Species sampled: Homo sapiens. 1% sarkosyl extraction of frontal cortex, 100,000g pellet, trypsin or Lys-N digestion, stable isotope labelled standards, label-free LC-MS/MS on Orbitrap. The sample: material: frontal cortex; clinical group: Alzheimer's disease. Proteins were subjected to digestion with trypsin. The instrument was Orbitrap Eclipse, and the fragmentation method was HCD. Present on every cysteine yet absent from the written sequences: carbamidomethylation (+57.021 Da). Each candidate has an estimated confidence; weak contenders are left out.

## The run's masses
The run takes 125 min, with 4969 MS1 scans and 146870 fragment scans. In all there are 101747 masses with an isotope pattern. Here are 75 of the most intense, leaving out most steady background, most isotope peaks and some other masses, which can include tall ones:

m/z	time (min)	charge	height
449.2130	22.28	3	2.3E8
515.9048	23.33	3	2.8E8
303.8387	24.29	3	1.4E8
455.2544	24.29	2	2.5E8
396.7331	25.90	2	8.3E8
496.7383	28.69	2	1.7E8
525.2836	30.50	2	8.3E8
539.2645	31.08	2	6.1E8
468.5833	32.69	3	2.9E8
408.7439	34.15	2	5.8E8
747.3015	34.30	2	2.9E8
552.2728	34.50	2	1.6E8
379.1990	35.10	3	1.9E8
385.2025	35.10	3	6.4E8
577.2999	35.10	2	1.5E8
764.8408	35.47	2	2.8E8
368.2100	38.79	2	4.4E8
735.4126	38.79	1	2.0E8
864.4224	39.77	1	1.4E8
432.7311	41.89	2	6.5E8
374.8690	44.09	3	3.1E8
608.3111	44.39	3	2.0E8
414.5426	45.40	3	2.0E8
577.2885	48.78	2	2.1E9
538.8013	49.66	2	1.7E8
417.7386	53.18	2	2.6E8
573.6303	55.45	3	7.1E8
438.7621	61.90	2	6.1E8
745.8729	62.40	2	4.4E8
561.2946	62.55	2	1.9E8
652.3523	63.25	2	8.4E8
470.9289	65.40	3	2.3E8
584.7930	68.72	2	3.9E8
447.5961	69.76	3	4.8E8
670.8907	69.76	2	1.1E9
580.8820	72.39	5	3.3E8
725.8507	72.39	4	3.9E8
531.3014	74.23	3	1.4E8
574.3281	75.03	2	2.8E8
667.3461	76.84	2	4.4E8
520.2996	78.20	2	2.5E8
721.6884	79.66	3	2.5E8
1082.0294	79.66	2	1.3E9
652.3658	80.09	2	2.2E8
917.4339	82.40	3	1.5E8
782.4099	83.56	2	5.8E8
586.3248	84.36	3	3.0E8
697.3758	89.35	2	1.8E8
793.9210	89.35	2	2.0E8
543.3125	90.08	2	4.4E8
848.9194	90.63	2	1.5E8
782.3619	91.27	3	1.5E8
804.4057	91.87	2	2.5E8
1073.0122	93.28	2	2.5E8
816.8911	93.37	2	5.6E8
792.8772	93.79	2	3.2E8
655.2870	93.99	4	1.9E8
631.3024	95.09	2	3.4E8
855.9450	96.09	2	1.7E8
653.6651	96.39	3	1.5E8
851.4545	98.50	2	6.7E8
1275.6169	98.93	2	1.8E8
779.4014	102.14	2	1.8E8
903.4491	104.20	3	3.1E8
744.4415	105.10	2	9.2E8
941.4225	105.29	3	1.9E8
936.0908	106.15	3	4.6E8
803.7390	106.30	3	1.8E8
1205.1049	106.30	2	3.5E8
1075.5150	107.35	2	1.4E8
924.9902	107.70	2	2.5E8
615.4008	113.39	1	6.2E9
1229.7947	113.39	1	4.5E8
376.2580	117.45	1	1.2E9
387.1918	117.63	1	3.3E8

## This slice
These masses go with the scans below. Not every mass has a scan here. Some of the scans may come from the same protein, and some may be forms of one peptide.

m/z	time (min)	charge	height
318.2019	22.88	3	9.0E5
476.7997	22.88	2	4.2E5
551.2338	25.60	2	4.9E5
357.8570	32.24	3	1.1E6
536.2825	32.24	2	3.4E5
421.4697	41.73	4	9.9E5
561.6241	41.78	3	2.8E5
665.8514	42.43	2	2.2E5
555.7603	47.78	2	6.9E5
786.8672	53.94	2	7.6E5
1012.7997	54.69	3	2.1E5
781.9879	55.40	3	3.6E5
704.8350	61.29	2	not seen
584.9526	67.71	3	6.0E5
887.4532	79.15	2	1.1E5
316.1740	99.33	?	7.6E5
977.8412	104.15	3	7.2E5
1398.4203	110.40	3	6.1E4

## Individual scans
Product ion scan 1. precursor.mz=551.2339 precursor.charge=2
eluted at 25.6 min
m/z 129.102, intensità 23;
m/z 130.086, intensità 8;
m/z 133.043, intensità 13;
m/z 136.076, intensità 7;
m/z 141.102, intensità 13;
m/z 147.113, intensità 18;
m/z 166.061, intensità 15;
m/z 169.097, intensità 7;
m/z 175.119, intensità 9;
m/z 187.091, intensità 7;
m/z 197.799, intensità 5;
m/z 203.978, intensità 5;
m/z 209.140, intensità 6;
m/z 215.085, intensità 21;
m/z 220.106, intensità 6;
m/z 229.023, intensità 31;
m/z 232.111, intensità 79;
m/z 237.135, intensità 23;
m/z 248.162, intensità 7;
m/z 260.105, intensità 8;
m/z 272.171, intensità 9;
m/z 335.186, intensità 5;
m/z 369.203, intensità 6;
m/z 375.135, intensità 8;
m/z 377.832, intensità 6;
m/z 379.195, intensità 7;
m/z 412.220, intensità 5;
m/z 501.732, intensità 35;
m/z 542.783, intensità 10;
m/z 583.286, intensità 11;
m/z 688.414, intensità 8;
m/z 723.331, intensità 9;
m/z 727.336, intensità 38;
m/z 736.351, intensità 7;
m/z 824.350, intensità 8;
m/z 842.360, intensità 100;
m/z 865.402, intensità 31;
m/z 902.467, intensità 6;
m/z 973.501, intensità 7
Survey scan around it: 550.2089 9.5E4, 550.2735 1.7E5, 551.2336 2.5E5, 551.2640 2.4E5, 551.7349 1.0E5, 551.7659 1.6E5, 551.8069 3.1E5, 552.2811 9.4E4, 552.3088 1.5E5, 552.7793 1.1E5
Fragment ions: y1 +R 175.119; y5 583.286; y7 +GS 727.336; y8 +D 842.360; b2 +CV 260.105; b3 +D 375.135; y8-H2O 824.350; a1 133.043; a2 232.111
Ranking:
- CVDGSSSSFR, fairly high, 90%
Source protein: Metabotropic glutamate receptor 5 (GRM5, P41594)

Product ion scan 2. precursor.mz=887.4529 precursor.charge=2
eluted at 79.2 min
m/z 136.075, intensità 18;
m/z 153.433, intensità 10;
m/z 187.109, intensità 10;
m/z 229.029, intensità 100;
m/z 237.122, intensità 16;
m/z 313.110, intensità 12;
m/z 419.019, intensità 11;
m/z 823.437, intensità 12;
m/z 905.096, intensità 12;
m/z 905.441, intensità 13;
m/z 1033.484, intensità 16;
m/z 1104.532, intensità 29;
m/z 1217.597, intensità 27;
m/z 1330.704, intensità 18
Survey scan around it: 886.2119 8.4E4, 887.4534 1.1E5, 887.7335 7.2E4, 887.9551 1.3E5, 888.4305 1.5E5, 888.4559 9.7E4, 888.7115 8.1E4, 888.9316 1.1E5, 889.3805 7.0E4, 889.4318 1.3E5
Fragment ions: y8 905.441; y9 +Q 1033.484; y10 +A 1104.532; y11 +L 1217.597; y12 +L 1330.704; b3-H2O 313.110
Ranking:
- NESILLAQEISNEASR, fairly high, 90%
Source protein: Ubiquitin carboxyl-terminal hydrolase 9Y (USP9Y, O00507)

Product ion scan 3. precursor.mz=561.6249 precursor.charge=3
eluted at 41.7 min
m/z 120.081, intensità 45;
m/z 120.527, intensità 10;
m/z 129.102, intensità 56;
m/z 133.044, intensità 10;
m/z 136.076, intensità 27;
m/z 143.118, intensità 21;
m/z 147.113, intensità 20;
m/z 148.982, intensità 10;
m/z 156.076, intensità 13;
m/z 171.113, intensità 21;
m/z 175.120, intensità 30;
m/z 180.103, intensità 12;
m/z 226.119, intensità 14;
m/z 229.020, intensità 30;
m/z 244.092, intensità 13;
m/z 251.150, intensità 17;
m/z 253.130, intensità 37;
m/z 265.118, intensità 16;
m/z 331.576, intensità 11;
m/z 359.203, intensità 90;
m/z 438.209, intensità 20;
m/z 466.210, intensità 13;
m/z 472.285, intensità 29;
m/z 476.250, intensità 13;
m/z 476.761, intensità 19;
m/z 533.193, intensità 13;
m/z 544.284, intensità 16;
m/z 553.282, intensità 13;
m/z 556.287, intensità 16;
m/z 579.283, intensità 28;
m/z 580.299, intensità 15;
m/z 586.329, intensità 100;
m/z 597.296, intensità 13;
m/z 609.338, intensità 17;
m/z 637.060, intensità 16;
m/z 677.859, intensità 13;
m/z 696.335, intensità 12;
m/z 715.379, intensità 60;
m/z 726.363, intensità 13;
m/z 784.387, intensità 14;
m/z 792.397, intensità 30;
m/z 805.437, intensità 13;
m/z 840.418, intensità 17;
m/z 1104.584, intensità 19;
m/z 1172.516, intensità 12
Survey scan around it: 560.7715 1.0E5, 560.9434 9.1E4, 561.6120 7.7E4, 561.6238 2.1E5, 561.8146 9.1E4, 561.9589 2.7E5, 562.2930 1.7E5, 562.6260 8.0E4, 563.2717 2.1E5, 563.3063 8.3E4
Fragment ions: y1 +R 175.120; y3 +PS 359.203; y3^2 180.103; y4 +L 472.285; y5 +N 586.329; y6 +E 715.379; y9 +FNK 1104.584; y10^2 +L 609.338; y11^2 +H 677.859; y13^2 +DN 792.397; b4 466.210; b5 +L 579.283; b6 +F 726.363; y9-NH3^2 544.284; b10-H2O^2 597.296; a4 438.209; int EN 244.092; int HL 251.150; immonium F 120.081
Ranking:
- VDNHLFNKENLPSR, high, 99%
Source protein: Phosphatidylinositol 5-phosphate 4-kinase type-2 beta (PIP4K2B, P78356)

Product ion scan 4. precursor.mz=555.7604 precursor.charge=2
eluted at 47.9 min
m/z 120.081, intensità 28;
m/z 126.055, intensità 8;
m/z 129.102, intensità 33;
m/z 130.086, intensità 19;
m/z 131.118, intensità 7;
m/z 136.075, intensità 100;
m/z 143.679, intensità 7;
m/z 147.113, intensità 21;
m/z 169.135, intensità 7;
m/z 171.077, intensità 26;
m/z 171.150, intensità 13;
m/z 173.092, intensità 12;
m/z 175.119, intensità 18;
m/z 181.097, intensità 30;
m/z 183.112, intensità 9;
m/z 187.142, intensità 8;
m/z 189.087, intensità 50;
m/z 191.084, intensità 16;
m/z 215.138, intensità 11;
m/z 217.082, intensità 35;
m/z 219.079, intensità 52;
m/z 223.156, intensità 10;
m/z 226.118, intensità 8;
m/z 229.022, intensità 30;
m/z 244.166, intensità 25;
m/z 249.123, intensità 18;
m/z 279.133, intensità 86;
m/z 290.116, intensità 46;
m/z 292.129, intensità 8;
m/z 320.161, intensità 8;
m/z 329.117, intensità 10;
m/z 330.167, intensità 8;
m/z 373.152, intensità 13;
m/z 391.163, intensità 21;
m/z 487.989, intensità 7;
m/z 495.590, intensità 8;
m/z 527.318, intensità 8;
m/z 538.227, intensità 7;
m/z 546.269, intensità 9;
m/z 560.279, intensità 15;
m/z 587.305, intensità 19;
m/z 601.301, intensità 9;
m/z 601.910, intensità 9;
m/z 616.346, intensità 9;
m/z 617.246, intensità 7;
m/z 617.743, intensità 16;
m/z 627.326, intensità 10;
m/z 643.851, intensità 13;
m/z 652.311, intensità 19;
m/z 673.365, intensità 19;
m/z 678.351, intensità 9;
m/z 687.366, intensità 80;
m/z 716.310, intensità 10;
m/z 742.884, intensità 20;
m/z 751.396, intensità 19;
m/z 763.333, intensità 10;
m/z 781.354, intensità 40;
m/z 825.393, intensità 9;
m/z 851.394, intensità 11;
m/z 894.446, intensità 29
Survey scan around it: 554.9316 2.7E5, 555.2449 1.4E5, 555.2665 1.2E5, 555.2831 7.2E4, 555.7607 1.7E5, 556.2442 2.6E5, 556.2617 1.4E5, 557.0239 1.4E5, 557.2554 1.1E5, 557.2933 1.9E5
Fragment ions: y1 +K 147.113; y2 +P 244.166; y5 +CFT 652.311; y6 +E 781.354; y7 +I 894.446; b2 +SE 217.082; b3 +I 330.167; y1-H2O 129.102; y1-NH3 130.086; a2 189.087; immonium F 120.081
Ranking:
- SEIECFTPK, high, 99%
Source protein: Metabotropic glutamate receptor 5 (GRM5, P41594)

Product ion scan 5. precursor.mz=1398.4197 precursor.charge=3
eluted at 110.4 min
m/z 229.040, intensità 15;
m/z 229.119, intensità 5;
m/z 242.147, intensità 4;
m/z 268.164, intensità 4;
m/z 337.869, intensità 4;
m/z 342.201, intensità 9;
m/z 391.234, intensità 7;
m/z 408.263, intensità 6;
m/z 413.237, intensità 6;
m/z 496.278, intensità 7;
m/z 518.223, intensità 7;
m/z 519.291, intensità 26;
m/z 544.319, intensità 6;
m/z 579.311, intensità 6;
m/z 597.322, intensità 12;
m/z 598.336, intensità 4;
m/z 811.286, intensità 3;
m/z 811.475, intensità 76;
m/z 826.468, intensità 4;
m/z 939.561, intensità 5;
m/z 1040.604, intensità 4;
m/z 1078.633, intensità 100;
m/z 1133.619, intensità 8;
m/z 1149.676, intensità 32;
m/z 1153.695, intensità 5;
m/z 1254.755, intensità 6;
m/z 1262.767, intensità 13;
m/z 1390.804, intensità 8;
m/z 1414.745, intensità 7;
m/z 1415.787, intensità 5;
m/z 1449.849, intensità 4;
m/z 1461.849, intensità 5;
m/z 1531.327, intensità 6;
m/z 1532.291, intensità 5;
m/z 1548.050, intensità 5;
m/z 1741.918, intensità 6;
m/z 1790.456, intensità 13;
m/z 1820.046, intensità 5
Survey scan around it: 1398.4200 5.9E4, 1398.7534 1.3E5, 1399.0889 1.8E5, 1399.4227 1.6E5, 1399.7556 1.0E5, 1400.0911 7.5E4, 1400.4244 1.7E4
Fragment ions: y5 544.319; y8 +PGL 811.475; y11 +PAV 1078.633; y12 +A 1149.676; y13 +L 1262.767; y14 +Q 1390.804; y15 +A 1461.849; b2 +DI 229.119; b3 +L 342.201; b4 +A 413.237; b11 1133.619; b5-H2O 496.278; b6-H2O 597.322; int PAV 268.164; int PPPV 391.234; int PTFGD 518.223; int PPPVQ 519.291
Ranking:
- DILATTPPPVQPPILTITCPTFGDWAQLAPAVPGLQGALR, fairly high, 90%
Source protein: Microtubule-associated protein 1S (MAP1S, Q66K74)

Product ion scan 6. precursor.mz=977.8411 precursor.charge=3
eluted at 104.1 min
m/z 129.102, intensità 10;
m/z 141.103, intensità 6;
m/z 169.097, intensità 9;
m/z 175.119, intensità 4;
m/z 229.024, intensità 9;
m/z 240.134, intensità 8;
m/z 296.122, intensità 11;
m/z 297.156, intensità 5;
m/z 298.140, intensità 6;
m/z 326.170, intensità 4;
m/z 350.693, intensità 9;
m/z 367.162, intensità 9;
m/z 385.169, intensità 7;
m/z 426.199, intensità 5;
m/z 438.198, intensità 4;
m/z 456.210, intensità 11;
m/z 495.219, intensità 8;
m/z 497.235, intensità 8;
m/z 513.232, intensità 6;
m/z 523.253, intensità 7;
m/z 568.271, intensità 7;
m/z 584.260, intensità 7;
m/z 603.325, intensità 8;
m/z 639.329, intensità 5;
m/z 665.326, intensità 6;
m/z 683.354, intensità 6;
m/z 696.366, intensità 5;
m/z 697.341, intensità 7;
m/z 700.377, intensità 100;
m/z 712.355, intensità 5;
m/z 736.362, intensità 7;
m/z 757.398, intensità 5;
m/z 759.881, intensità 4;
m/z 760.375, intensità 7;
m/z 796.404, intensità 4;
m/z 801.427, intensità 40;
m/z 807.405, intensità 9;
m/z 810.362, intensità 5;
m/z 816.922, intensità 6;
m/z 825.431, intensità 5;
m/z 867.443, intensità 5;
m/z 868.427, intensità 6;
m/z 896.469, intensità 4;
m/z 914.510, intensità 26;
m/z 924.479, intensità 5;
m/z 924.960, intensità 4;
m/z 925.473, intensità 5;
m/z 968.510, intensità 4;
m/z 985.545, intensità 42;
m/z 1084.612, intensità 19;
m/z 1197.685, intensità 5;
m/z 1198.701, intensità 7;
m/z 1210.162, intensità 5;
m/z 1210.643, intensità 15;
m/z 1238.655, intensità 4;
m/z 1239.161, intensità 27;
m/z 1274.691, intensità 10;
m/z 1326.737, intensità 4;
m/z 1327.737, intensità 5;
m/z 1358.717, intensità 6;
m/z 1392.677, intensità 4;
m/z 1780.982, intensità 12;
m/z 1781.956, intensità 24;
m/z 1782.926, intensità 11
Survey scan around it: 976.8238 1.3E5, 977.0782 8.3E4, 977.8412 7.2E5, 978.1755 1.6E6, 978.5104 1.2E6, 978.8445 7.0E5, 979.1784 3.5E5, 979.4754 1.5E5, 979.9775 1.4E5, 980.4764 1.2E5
Fragment ions: y1 +R 175.119; y5 603.325; y6 +P 700.377; y6^2 350.693; y7 +T 801.427; y8 +L 914.510; y9 +A 985.545; y10 +V 1084.612; y11 +L 1197.685; y12 +E 1326.737; y23^2 1210.162; y24^2 +G 1238.655; b4 385.169; b5 +A 456.210; b6 +G 513.232; b9 +PEA 810.362; y6-NH3 683.354; y9-NH3 968.510; b3-H2O 296.122; b4-H2O 367.162; b5-H2O 438.198; b6-H2O 495.219; int PA-CO 141.103; int PA 169.097; int PAA 240.134; int PAAG 297.156; int PEA 298.140; int PDL 326.170; int PAAGPE 523.253; int PDLEE 584.260; int PDLEEL 697.341; y12 iso1 1327.737
Ranking:
- ESPAAGPEAAAAKPDLEELVALTPPSPFR, high, 99%
Source protein: Metabotropic glutamate receptor 5 (GRM5, P41594)

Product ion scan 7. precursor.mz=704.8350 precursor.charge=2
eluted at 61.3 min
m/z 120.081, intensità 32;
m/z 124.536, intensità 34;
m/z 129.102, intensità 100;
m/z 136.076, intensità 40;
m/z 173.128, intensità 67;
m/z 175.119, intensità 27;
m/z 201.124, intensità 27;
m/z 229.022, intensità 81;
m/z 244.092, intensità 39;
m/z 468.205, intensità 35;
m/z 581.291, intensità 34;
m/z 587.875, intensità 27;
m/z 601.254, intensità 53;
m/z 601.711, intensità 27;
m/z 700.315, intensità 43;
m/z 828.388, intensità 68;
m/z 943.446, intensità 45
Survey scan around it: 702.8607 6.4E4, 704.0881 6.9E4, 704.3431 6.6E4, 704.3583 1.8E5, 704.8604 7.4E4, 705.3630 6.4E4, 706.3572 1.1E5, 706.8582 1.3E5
Fragment ions: y1 +R 175.119; y4 +ECH 601.254; y5 +V 700.315; y6 +Q 828.388; b4 468.205; b5 +L 581.291
Ranking:
- (pyro)-QLENLQVECHR, high, 99%
Source protein: Kinesin heavy chain isoform 5A (KIF5A, Q12840)

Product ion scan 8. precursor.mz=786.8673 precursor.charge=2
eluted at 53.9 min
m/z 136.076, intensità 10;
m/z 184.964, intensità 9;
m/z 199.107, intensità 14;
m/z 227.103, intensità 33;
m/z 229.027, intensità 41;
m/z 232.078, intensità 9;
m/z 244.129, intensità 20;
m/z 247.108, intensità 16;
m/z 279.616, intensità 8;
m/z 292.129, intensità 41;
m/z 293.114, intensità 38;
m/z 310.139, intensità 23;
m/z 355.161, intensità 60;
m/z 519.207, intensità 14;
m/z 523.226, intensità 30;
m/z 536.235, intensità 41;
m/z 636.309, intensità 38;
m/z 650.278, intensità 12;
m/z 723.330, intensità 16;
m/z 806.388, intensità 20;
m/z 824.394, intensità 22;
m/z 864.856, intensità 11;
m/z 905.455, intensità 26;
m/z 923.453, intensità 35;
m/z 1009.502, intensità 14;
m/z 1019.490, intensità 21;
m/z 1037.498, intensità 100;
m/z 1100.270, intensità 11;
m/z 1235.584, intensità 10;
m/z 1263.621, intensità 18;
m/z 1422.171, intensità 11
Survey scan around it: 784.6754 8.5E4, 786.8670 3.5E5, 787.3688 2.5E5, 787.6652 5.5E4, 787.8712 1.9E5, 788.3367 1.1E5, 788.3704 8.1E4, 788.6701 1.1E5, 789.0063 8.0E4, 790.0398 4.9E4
Fragment ions: y2 +QY 310.139; y4 +PE 536.235; y5 +N 650.278; b6 523.226; b7 +I 636.309; b8 +S 723.330; b9 +T 824.394; b10 +V 923.453; b11 +N 1037.498; y2-H2O 292.129; y2-NH3 293.114; y4-NH3 519.207; b9-H2O 806.388; b10-H2O 905.455; b11-H2O 1019.490; a11 1009.502; int PE-CO 199.107; int PE 227.103; int PEQ 355.161; immonium Y 136.076
Ranking:
- HGAGAEISTVNPEQY, high, 99%
Source protein: Phosphatidylinositol 5-phosphate 4-kinase type-2 beta (PIP4K2B, P78356) (or a close relative)

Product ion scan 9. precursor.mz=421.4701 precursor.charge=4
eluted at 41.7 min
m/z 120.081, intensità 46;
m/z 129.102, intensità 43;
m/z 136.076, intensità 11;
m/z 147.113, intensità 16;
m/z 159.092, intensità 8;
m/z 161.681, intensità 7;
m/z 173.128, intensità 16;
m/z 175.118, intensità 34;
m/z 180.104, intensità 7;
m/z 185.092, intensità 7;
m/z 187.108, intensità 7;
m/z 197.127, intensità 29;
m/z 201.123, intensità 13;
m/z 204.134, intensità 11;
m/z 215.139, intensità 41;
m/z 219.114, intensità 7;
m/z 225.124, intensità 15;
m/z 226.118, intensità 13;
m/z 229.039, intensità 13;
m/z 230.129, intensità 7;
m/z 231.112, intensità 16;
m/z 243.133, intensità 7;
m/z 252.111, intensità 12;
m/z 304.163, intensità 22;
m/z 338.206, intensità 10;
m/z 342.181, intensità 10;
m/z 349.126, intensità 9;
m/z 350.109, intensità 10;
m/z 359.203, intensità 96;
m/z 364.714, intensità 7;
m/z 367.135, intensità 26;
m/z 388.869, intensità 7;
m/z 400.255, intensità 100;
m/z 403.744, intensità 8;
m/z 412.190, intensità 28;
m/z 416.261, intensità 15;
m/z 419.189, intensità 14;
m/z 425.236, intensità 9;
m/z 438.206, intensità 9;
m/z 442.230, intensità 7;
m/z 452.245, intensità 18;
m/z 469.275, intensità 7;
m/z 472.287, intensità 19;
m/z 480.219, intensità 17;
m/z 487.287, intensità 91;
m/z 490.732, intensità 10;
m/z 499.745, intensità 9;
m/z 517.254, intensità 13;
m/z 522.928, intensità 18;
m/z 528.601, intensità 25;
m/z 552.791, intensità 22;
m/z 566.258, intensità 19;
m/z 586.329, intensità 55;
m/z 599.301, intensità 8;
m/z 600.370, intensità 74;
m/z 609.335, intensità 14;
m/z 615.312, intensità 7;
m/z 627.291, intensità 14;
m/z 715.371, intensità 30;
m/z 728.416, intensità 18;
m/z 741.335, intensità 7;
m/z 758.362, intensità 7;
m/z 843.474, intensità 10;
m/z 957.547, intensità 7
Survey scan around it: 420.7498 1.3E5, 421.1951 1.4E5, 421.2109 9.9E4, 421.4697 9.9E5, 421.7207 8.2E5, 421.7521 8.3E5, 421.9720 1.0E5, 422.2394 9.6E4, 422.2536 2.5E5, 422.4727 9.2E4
The same neutral mass as scan 3, at another charge and at about the same time. The peaks in common include that scan's y1, y3, y3^2, y4, y5, y6 and y10^2.
Fragment ions: y1 +R 175.118; y3 +PS 359.203; y3^2 180.104; y4 +L 472.287; y5 +N 586.329; y6 +E 715.371; y7 +K 843.474; y9^2 +FN 552.791; y10^2 +L 609.335; y11^3 +H 452.245; y13^3 +DN 528.601; b11^3 442.230; y3-NH3 342.181; b7-NH3^2 412.190; a2 187.108; int DNH 367.135; int DNHL 480.219; immonium F 120.081
Ranking:
- VDNHLFNKENLPSR, high, 99%
Source protein: Phosphatidylinositol 5-phosphate 4-kinase type-2 beta (PIP4K2B, P78356)

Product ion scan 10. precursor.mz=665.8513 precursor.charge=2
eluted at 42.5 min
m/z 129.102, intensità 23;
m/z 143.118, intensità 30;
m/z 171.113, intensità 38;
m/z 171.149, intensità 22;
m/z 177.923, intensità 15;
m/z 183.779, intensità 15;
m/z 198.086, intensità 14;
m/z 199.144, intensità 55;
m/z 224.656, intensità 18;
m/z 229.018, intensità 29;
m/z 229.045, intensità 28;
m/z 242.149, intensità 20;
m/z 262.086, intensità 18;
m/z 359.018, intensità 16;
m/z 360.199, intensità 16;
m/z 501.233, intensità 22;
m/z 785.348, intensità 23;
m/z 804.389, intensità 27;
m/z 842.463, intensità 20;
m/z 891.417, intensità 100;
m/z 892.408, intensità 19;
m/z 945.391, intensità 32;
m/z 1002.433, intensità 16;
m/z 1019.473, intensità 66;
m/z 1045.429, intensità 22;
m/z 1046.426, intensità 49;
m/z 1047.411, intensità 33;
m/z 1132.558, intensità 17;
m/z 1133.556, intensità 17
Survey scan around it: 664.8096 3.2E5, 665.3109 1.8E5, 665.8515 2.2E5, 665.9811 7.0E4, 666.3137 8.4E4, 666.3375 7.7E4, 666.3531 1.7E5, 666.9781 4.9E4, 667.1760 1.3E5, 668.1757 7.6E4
Fragment ions: y3 +ANR 360.199; y7 804.389; y8 +S 891.417; y9 +Q 1019.473; y10 +I 1132.558; b2 +VV 199.144; y9-H2O^2 501.233; a2 171.149; int IQ 242.149; y10 iso1 1133.556
Ranking:
- VVIQSSDEIANR, fairly high, 90%
Source protein: Ubiquitin carboxyl-terminal hydrolase 9Y (USP9Y, O00507)

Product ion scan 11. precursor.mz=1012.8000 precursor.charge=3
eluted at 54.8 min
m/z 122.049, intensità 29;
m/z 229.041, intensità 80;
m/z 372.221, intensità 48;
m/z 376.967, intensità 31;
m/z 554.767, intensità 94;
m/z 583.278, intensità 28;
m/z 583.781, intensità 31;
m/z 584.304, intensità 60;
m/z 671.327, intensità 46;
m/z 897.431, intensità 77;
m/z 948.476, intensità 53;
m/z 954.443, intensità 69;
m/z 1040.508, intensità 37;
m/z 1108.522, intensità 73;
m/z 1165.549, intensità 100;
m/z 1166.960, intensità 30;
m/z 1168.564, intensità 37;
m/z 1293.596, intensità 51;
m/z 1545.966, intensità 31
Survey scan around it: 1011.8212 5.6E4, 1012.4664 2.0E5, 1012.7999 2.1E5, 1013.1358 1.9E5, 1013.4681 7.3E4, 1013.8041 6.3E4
Fragment ions: y4 372.221; y6 +PD 584.304; y7 +S 671.327; y9 +PE 897.431; y10 +G 954.443; y12 +PG 1108.522; y12^2 554.767; y13 +G 1165.549; y13^2 583.278; y15 +GA 1293.596; b15 1040.508; b17 +GA 1168.564; y13^2 iso1 583.781
Ranking:
- GLGAGAGAGGSAGGVGATGGAGCAGAGPGGPESPDAGPK selected as M+1, fairly high, 90%
Source protein: Metabotropic glutamate receptor 5 (GRM5, P41594)

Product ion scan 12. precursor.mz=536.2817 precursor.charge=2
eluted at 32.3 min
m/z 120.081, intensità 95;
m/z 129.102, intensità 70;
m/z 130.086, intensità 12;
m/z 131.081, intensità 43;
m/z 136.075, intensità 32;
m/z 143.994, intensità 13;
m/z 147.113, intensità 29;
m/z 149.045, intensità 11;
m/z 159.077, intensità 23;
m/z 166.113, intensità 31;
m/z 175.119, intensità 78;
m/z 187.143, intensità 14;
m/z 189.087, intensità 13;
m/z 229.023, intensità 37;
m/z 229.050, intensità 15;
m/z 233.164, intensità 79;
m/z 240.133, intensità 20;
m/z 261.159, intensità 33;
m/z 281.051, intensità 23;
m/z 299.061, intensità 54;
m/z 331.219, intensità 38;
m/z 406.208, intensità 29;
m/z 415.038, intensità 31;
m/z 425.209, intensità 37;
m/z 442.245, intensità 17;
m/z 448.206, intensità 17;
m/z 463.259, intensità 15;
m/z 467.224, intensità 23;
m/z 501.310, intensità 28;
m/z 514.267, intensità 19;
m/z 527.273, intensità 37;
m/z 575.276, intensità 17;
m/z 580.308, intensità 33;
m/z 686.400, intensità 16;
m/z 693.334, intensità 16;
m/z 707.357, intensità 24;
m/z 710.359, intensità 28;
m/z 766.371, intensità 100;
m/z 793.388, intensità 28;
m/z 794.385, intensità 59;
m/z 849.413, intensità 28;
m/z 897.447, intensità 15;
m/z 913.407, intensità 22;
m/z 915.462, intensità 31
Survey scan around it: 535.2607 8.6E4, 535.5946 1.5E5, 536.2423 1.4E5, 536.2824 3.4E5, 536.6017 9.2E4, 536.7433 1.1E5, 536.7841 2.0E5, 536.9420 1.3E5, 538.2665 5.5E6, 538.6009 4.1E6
Fragment ions: y1 +R 175.119; y2 +R 331.219; y5 +TYD 710.359; y6^2 +T 406.208; b2 +FL 261.159; b4 +TT 463.259; b7 +YDR 897.447; y5-NH3 693.334; y6-H2O 793.388; y6-NH3 794.385; a2 233.164; p-H2O^2 527.273; immonium F 120.081; immonium Y 136.075
Ranking:
- FLTTYDRR, fairly high, 95%
Source protein: Phosphatidylinositol 5-phosphate 4-kinase type-2 beta (PIP4K2B, P78356)
Looks chimeric with: SAM(ox)GELYER (2+, m/z 536.24): b2 159.077; y3 467.224; y4 580.308; y6 766.371; y7 913.407

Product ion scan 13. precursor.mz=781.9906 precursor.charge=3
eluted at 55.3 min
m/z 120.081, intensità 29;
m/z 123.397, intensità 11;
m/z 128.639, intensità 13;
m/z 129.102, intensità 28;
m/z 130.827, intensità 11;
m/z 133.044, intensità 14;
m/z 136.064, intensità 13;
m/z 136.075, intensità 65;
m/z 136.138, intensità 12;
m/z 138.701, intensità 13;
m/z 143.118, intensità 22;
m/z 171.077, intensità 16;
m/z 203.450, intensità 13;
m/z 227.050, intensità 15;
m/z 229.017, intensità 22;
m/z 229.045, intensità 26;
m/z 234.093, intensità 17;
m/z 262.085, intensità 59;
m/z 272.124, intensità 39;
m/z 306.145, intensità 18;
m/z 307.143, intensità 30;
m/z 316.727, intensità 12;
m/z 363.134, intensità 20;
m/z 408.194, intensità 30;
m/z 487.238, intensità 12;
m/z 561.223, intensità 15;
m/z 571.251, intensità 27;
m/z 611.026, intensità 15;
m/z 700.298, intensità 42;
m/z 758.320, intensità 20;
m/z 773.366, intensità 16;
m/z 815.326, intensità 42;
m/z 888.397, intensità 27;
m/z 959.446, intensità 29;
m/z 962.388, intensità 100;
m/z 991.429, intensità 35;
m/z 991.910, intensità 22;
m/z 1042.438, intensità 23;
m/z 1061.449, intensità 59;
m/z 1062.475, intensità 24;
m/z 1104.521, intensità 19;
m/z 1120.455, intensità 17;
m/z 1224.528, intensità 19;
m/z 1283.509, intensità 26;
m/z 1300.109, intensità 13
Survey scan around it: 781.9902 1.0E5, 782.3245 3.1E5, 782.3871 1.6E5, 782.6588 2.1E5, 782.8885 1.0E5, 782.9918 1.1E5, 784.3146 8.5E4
Fragment ions: y2 +CK 307.143; y3 +T 408.194; y4 +Y 571.251; y5 +E 700.298; y6 +D 815.326; y7 +F 962.388; y8 +V 1061.449; y9 +Y 1224.528; y15^2 991.429; b2 +TC 262.085; b3 +T 363.134; b9 1120.455; b10 +Y 1283.509; y1-H2O 129.102; a2 234.093; int TPCK 487.238; int PCKENE 758.320; immonium F 120.081; immonium C(cam) 133.044; immonium Y 136.075
Ranking:
- TCTPCKENEYVFDEYTCK, high, 99%
Source protein: Metabotropic glutamate receptor 5 (GRM5, P41594)

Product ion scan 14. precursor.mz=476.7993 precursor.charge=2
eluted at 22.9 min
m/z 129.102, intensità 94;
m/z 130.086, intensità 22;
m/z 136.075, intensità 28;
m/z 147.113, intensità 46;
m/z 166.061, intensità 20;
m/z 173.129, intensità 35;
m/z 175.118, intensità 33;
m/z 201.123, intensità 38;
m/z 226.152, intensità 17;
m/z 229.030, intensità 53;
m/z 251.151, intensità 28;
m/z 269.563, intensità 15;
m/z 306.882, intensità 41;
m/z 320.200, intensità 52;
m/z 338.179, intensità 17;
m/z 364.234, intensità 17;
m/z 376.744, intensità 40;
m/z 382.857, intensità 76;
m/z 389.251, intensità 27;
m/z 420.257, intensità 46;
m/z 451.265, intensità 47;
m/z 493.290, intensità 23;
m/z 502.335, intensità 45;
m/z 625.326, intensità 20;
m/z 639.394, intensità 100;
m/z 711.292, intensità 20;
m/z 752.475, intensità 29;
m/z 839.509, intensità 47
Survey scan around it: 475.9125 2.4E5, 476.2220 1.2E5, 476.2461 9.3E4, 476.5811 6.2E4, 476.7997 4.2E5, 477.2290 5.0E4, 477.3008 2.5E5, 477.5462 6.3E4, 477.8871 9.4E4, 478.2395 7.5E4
Fragment ions: y1 +K 147.113; y3 +NK 389.251; y4 +I 502.335; y5 +H 639.394; y5^2 320.200; y6 +I 752.475; y6^2 376.744; y7 +S 839.509; y7^2 420.257; b2 +LS 201.123; b4 +IH 451.265; y1-H2O 129.102; y1-NH3 130.086; a2 173.129; int IH 251.151; int SIH 338.179; int IHI 364.234; int HINK 493.290
Ranking:
- LSIHINKK, high, 99%
Source protein: Metabotropic glutamate receptor 5 (GRM5, P41594)

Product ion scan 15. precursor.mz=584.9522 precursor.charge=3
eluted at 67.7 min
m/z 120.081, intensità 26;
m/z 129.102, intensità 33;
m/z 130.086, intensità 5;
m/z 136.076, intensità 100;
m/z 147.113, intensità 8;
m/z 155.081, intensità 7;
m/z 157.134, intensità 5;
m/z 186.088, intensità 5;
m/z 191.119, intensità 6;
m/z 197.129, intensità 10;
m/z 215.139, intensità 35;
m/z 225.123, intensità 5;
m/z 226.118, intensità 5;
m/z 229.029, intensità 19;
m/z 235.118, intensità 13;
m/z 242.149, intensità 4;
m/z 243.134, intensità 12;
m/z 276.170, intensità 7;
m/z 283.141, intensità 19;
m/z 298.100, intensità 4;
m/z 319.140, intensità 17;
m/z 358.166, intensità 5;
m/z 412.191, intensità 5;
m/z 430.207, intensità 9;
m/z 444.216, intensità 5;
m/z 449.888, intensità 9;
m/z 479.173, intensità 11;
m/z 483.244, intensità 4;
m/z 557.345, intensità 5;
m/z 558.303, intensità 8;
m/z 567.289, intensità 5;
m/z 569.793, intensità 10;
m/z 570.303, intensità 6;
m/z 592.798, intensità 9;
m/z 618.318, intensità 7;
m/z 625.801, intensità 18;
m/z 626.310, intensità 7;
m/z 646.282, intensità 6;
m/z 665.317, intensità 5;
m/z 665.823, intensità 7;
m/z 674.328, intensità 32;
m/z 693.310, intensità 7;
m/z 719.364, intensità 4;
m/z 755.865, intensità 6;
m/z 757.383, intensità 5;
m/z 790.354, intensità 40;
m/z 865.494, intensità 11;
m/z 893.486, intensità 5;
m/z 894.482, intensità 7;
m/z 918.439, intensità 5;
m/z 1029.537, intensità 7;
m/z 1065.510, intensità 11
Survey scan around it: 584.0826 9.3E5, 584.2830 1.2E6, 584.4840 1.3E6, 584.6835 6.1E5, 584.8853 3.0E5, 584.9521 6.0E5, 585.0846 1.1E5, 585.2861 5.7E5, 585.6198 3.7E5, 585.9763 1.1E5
Fragment ions: y2 +HY 319.140; y3 +C 479.173; y5 +TI 693.310; y6 +P 790.354; y7 +K 918.439; y8 +F 1065.510; y10^2 +GQ 625.801; y11^2 +P 674.328; y11^3 449.888; y12^2 +Y 755.865; b2 +EL 243.134; y11-H2O^2 665.317; y11-NH3^2 665.823; b2-H2O 225.123; a2 215.139; int PG 155.081; int GQ 186.088; int FK 276.170; int PGQ 283.141; int PGQF 430.207; int PGQFK 558.303; immonium F 120.081; immonium Y 136.076
Ranking:
- ELYPGQFKPTICHY, high, 99%
Source protein: NAD-dependent protein deacetylase sirtuin-2 (SIRT2, Q8IXJ6)

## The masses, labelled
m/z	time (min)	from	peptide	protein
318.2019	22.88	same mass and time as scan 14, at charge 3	LSIHINKK	GRM5
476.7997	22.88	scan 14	LSIHINKK	GRM5
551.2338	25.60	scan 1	CVDGSSSSFR	GRM5
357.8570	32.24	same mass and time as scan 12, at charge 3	FLTTYDRR	PIP4K2B
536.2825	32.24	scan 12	FLTTYDRR	PIP4K2B
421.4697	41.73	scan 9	VDNHLFNKENLPSR	PIP4K2B
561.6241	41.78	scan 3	VDNHLFNKENLPSR	PIP4K2B
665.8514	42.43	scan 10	VVIQSSDEIANR	USP9Y
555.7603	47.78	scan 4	SEIECFTPK	GRM5
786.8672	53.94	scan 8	HGAGAEISTVNPEQY	PIP4K2B (or a close relative)
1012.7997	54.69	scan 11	GLGAGAGAGGSAGGVGATGGAGCAGAGPGGPESPDAGPK selected as M+1	GRM5
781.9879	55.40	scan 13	TCTPCKENEYVFDEYTCK	GRM5
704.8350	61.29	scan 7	(pyro)-QLENLQVECHR	KIF5A
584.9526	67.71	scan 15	ELYPGQFKPTICHY	SIRT2
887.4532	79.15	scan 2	NESILLAQEISNEASR	USP9Y
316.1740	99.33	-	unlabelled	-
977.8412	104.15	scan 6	ESPAAGPEAAAAKPDLEELVALTPPSPFR	GRM5
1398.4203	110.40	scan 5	DILATTPPPVQPPILTITCPTFGDWAQLAPAVPGLQGALR	MAP1S

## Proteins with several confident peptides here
- Scans 1, 4, 6, 11, 13 and 14: 6 peptides of Metabotropic glutamate receptor 5 (GRM5, P41594). These scans cover residues 129-138, 533-550, 888-896, 933-940, 960-998 and 1142-1170 of its 1212 residues.
- Scans 2 and 10: 2 peptides of Ubiquitin carboxyl-terminal hydrolase 9Y (USP9Y, O00507). These scans cover residues 778-789 and 1217-1232 of its 2555 residues.
- Scans 3, 8, 9 and 12: 3 peptides of Phosphatidylinositol 5-phosphate 4-kinase type-2 beta (PIP4K2B, P78356). These scans cover residues 79-92, 139-146 and 389-403 of its 416 residues. 1 of the peptides could also come from a close relative.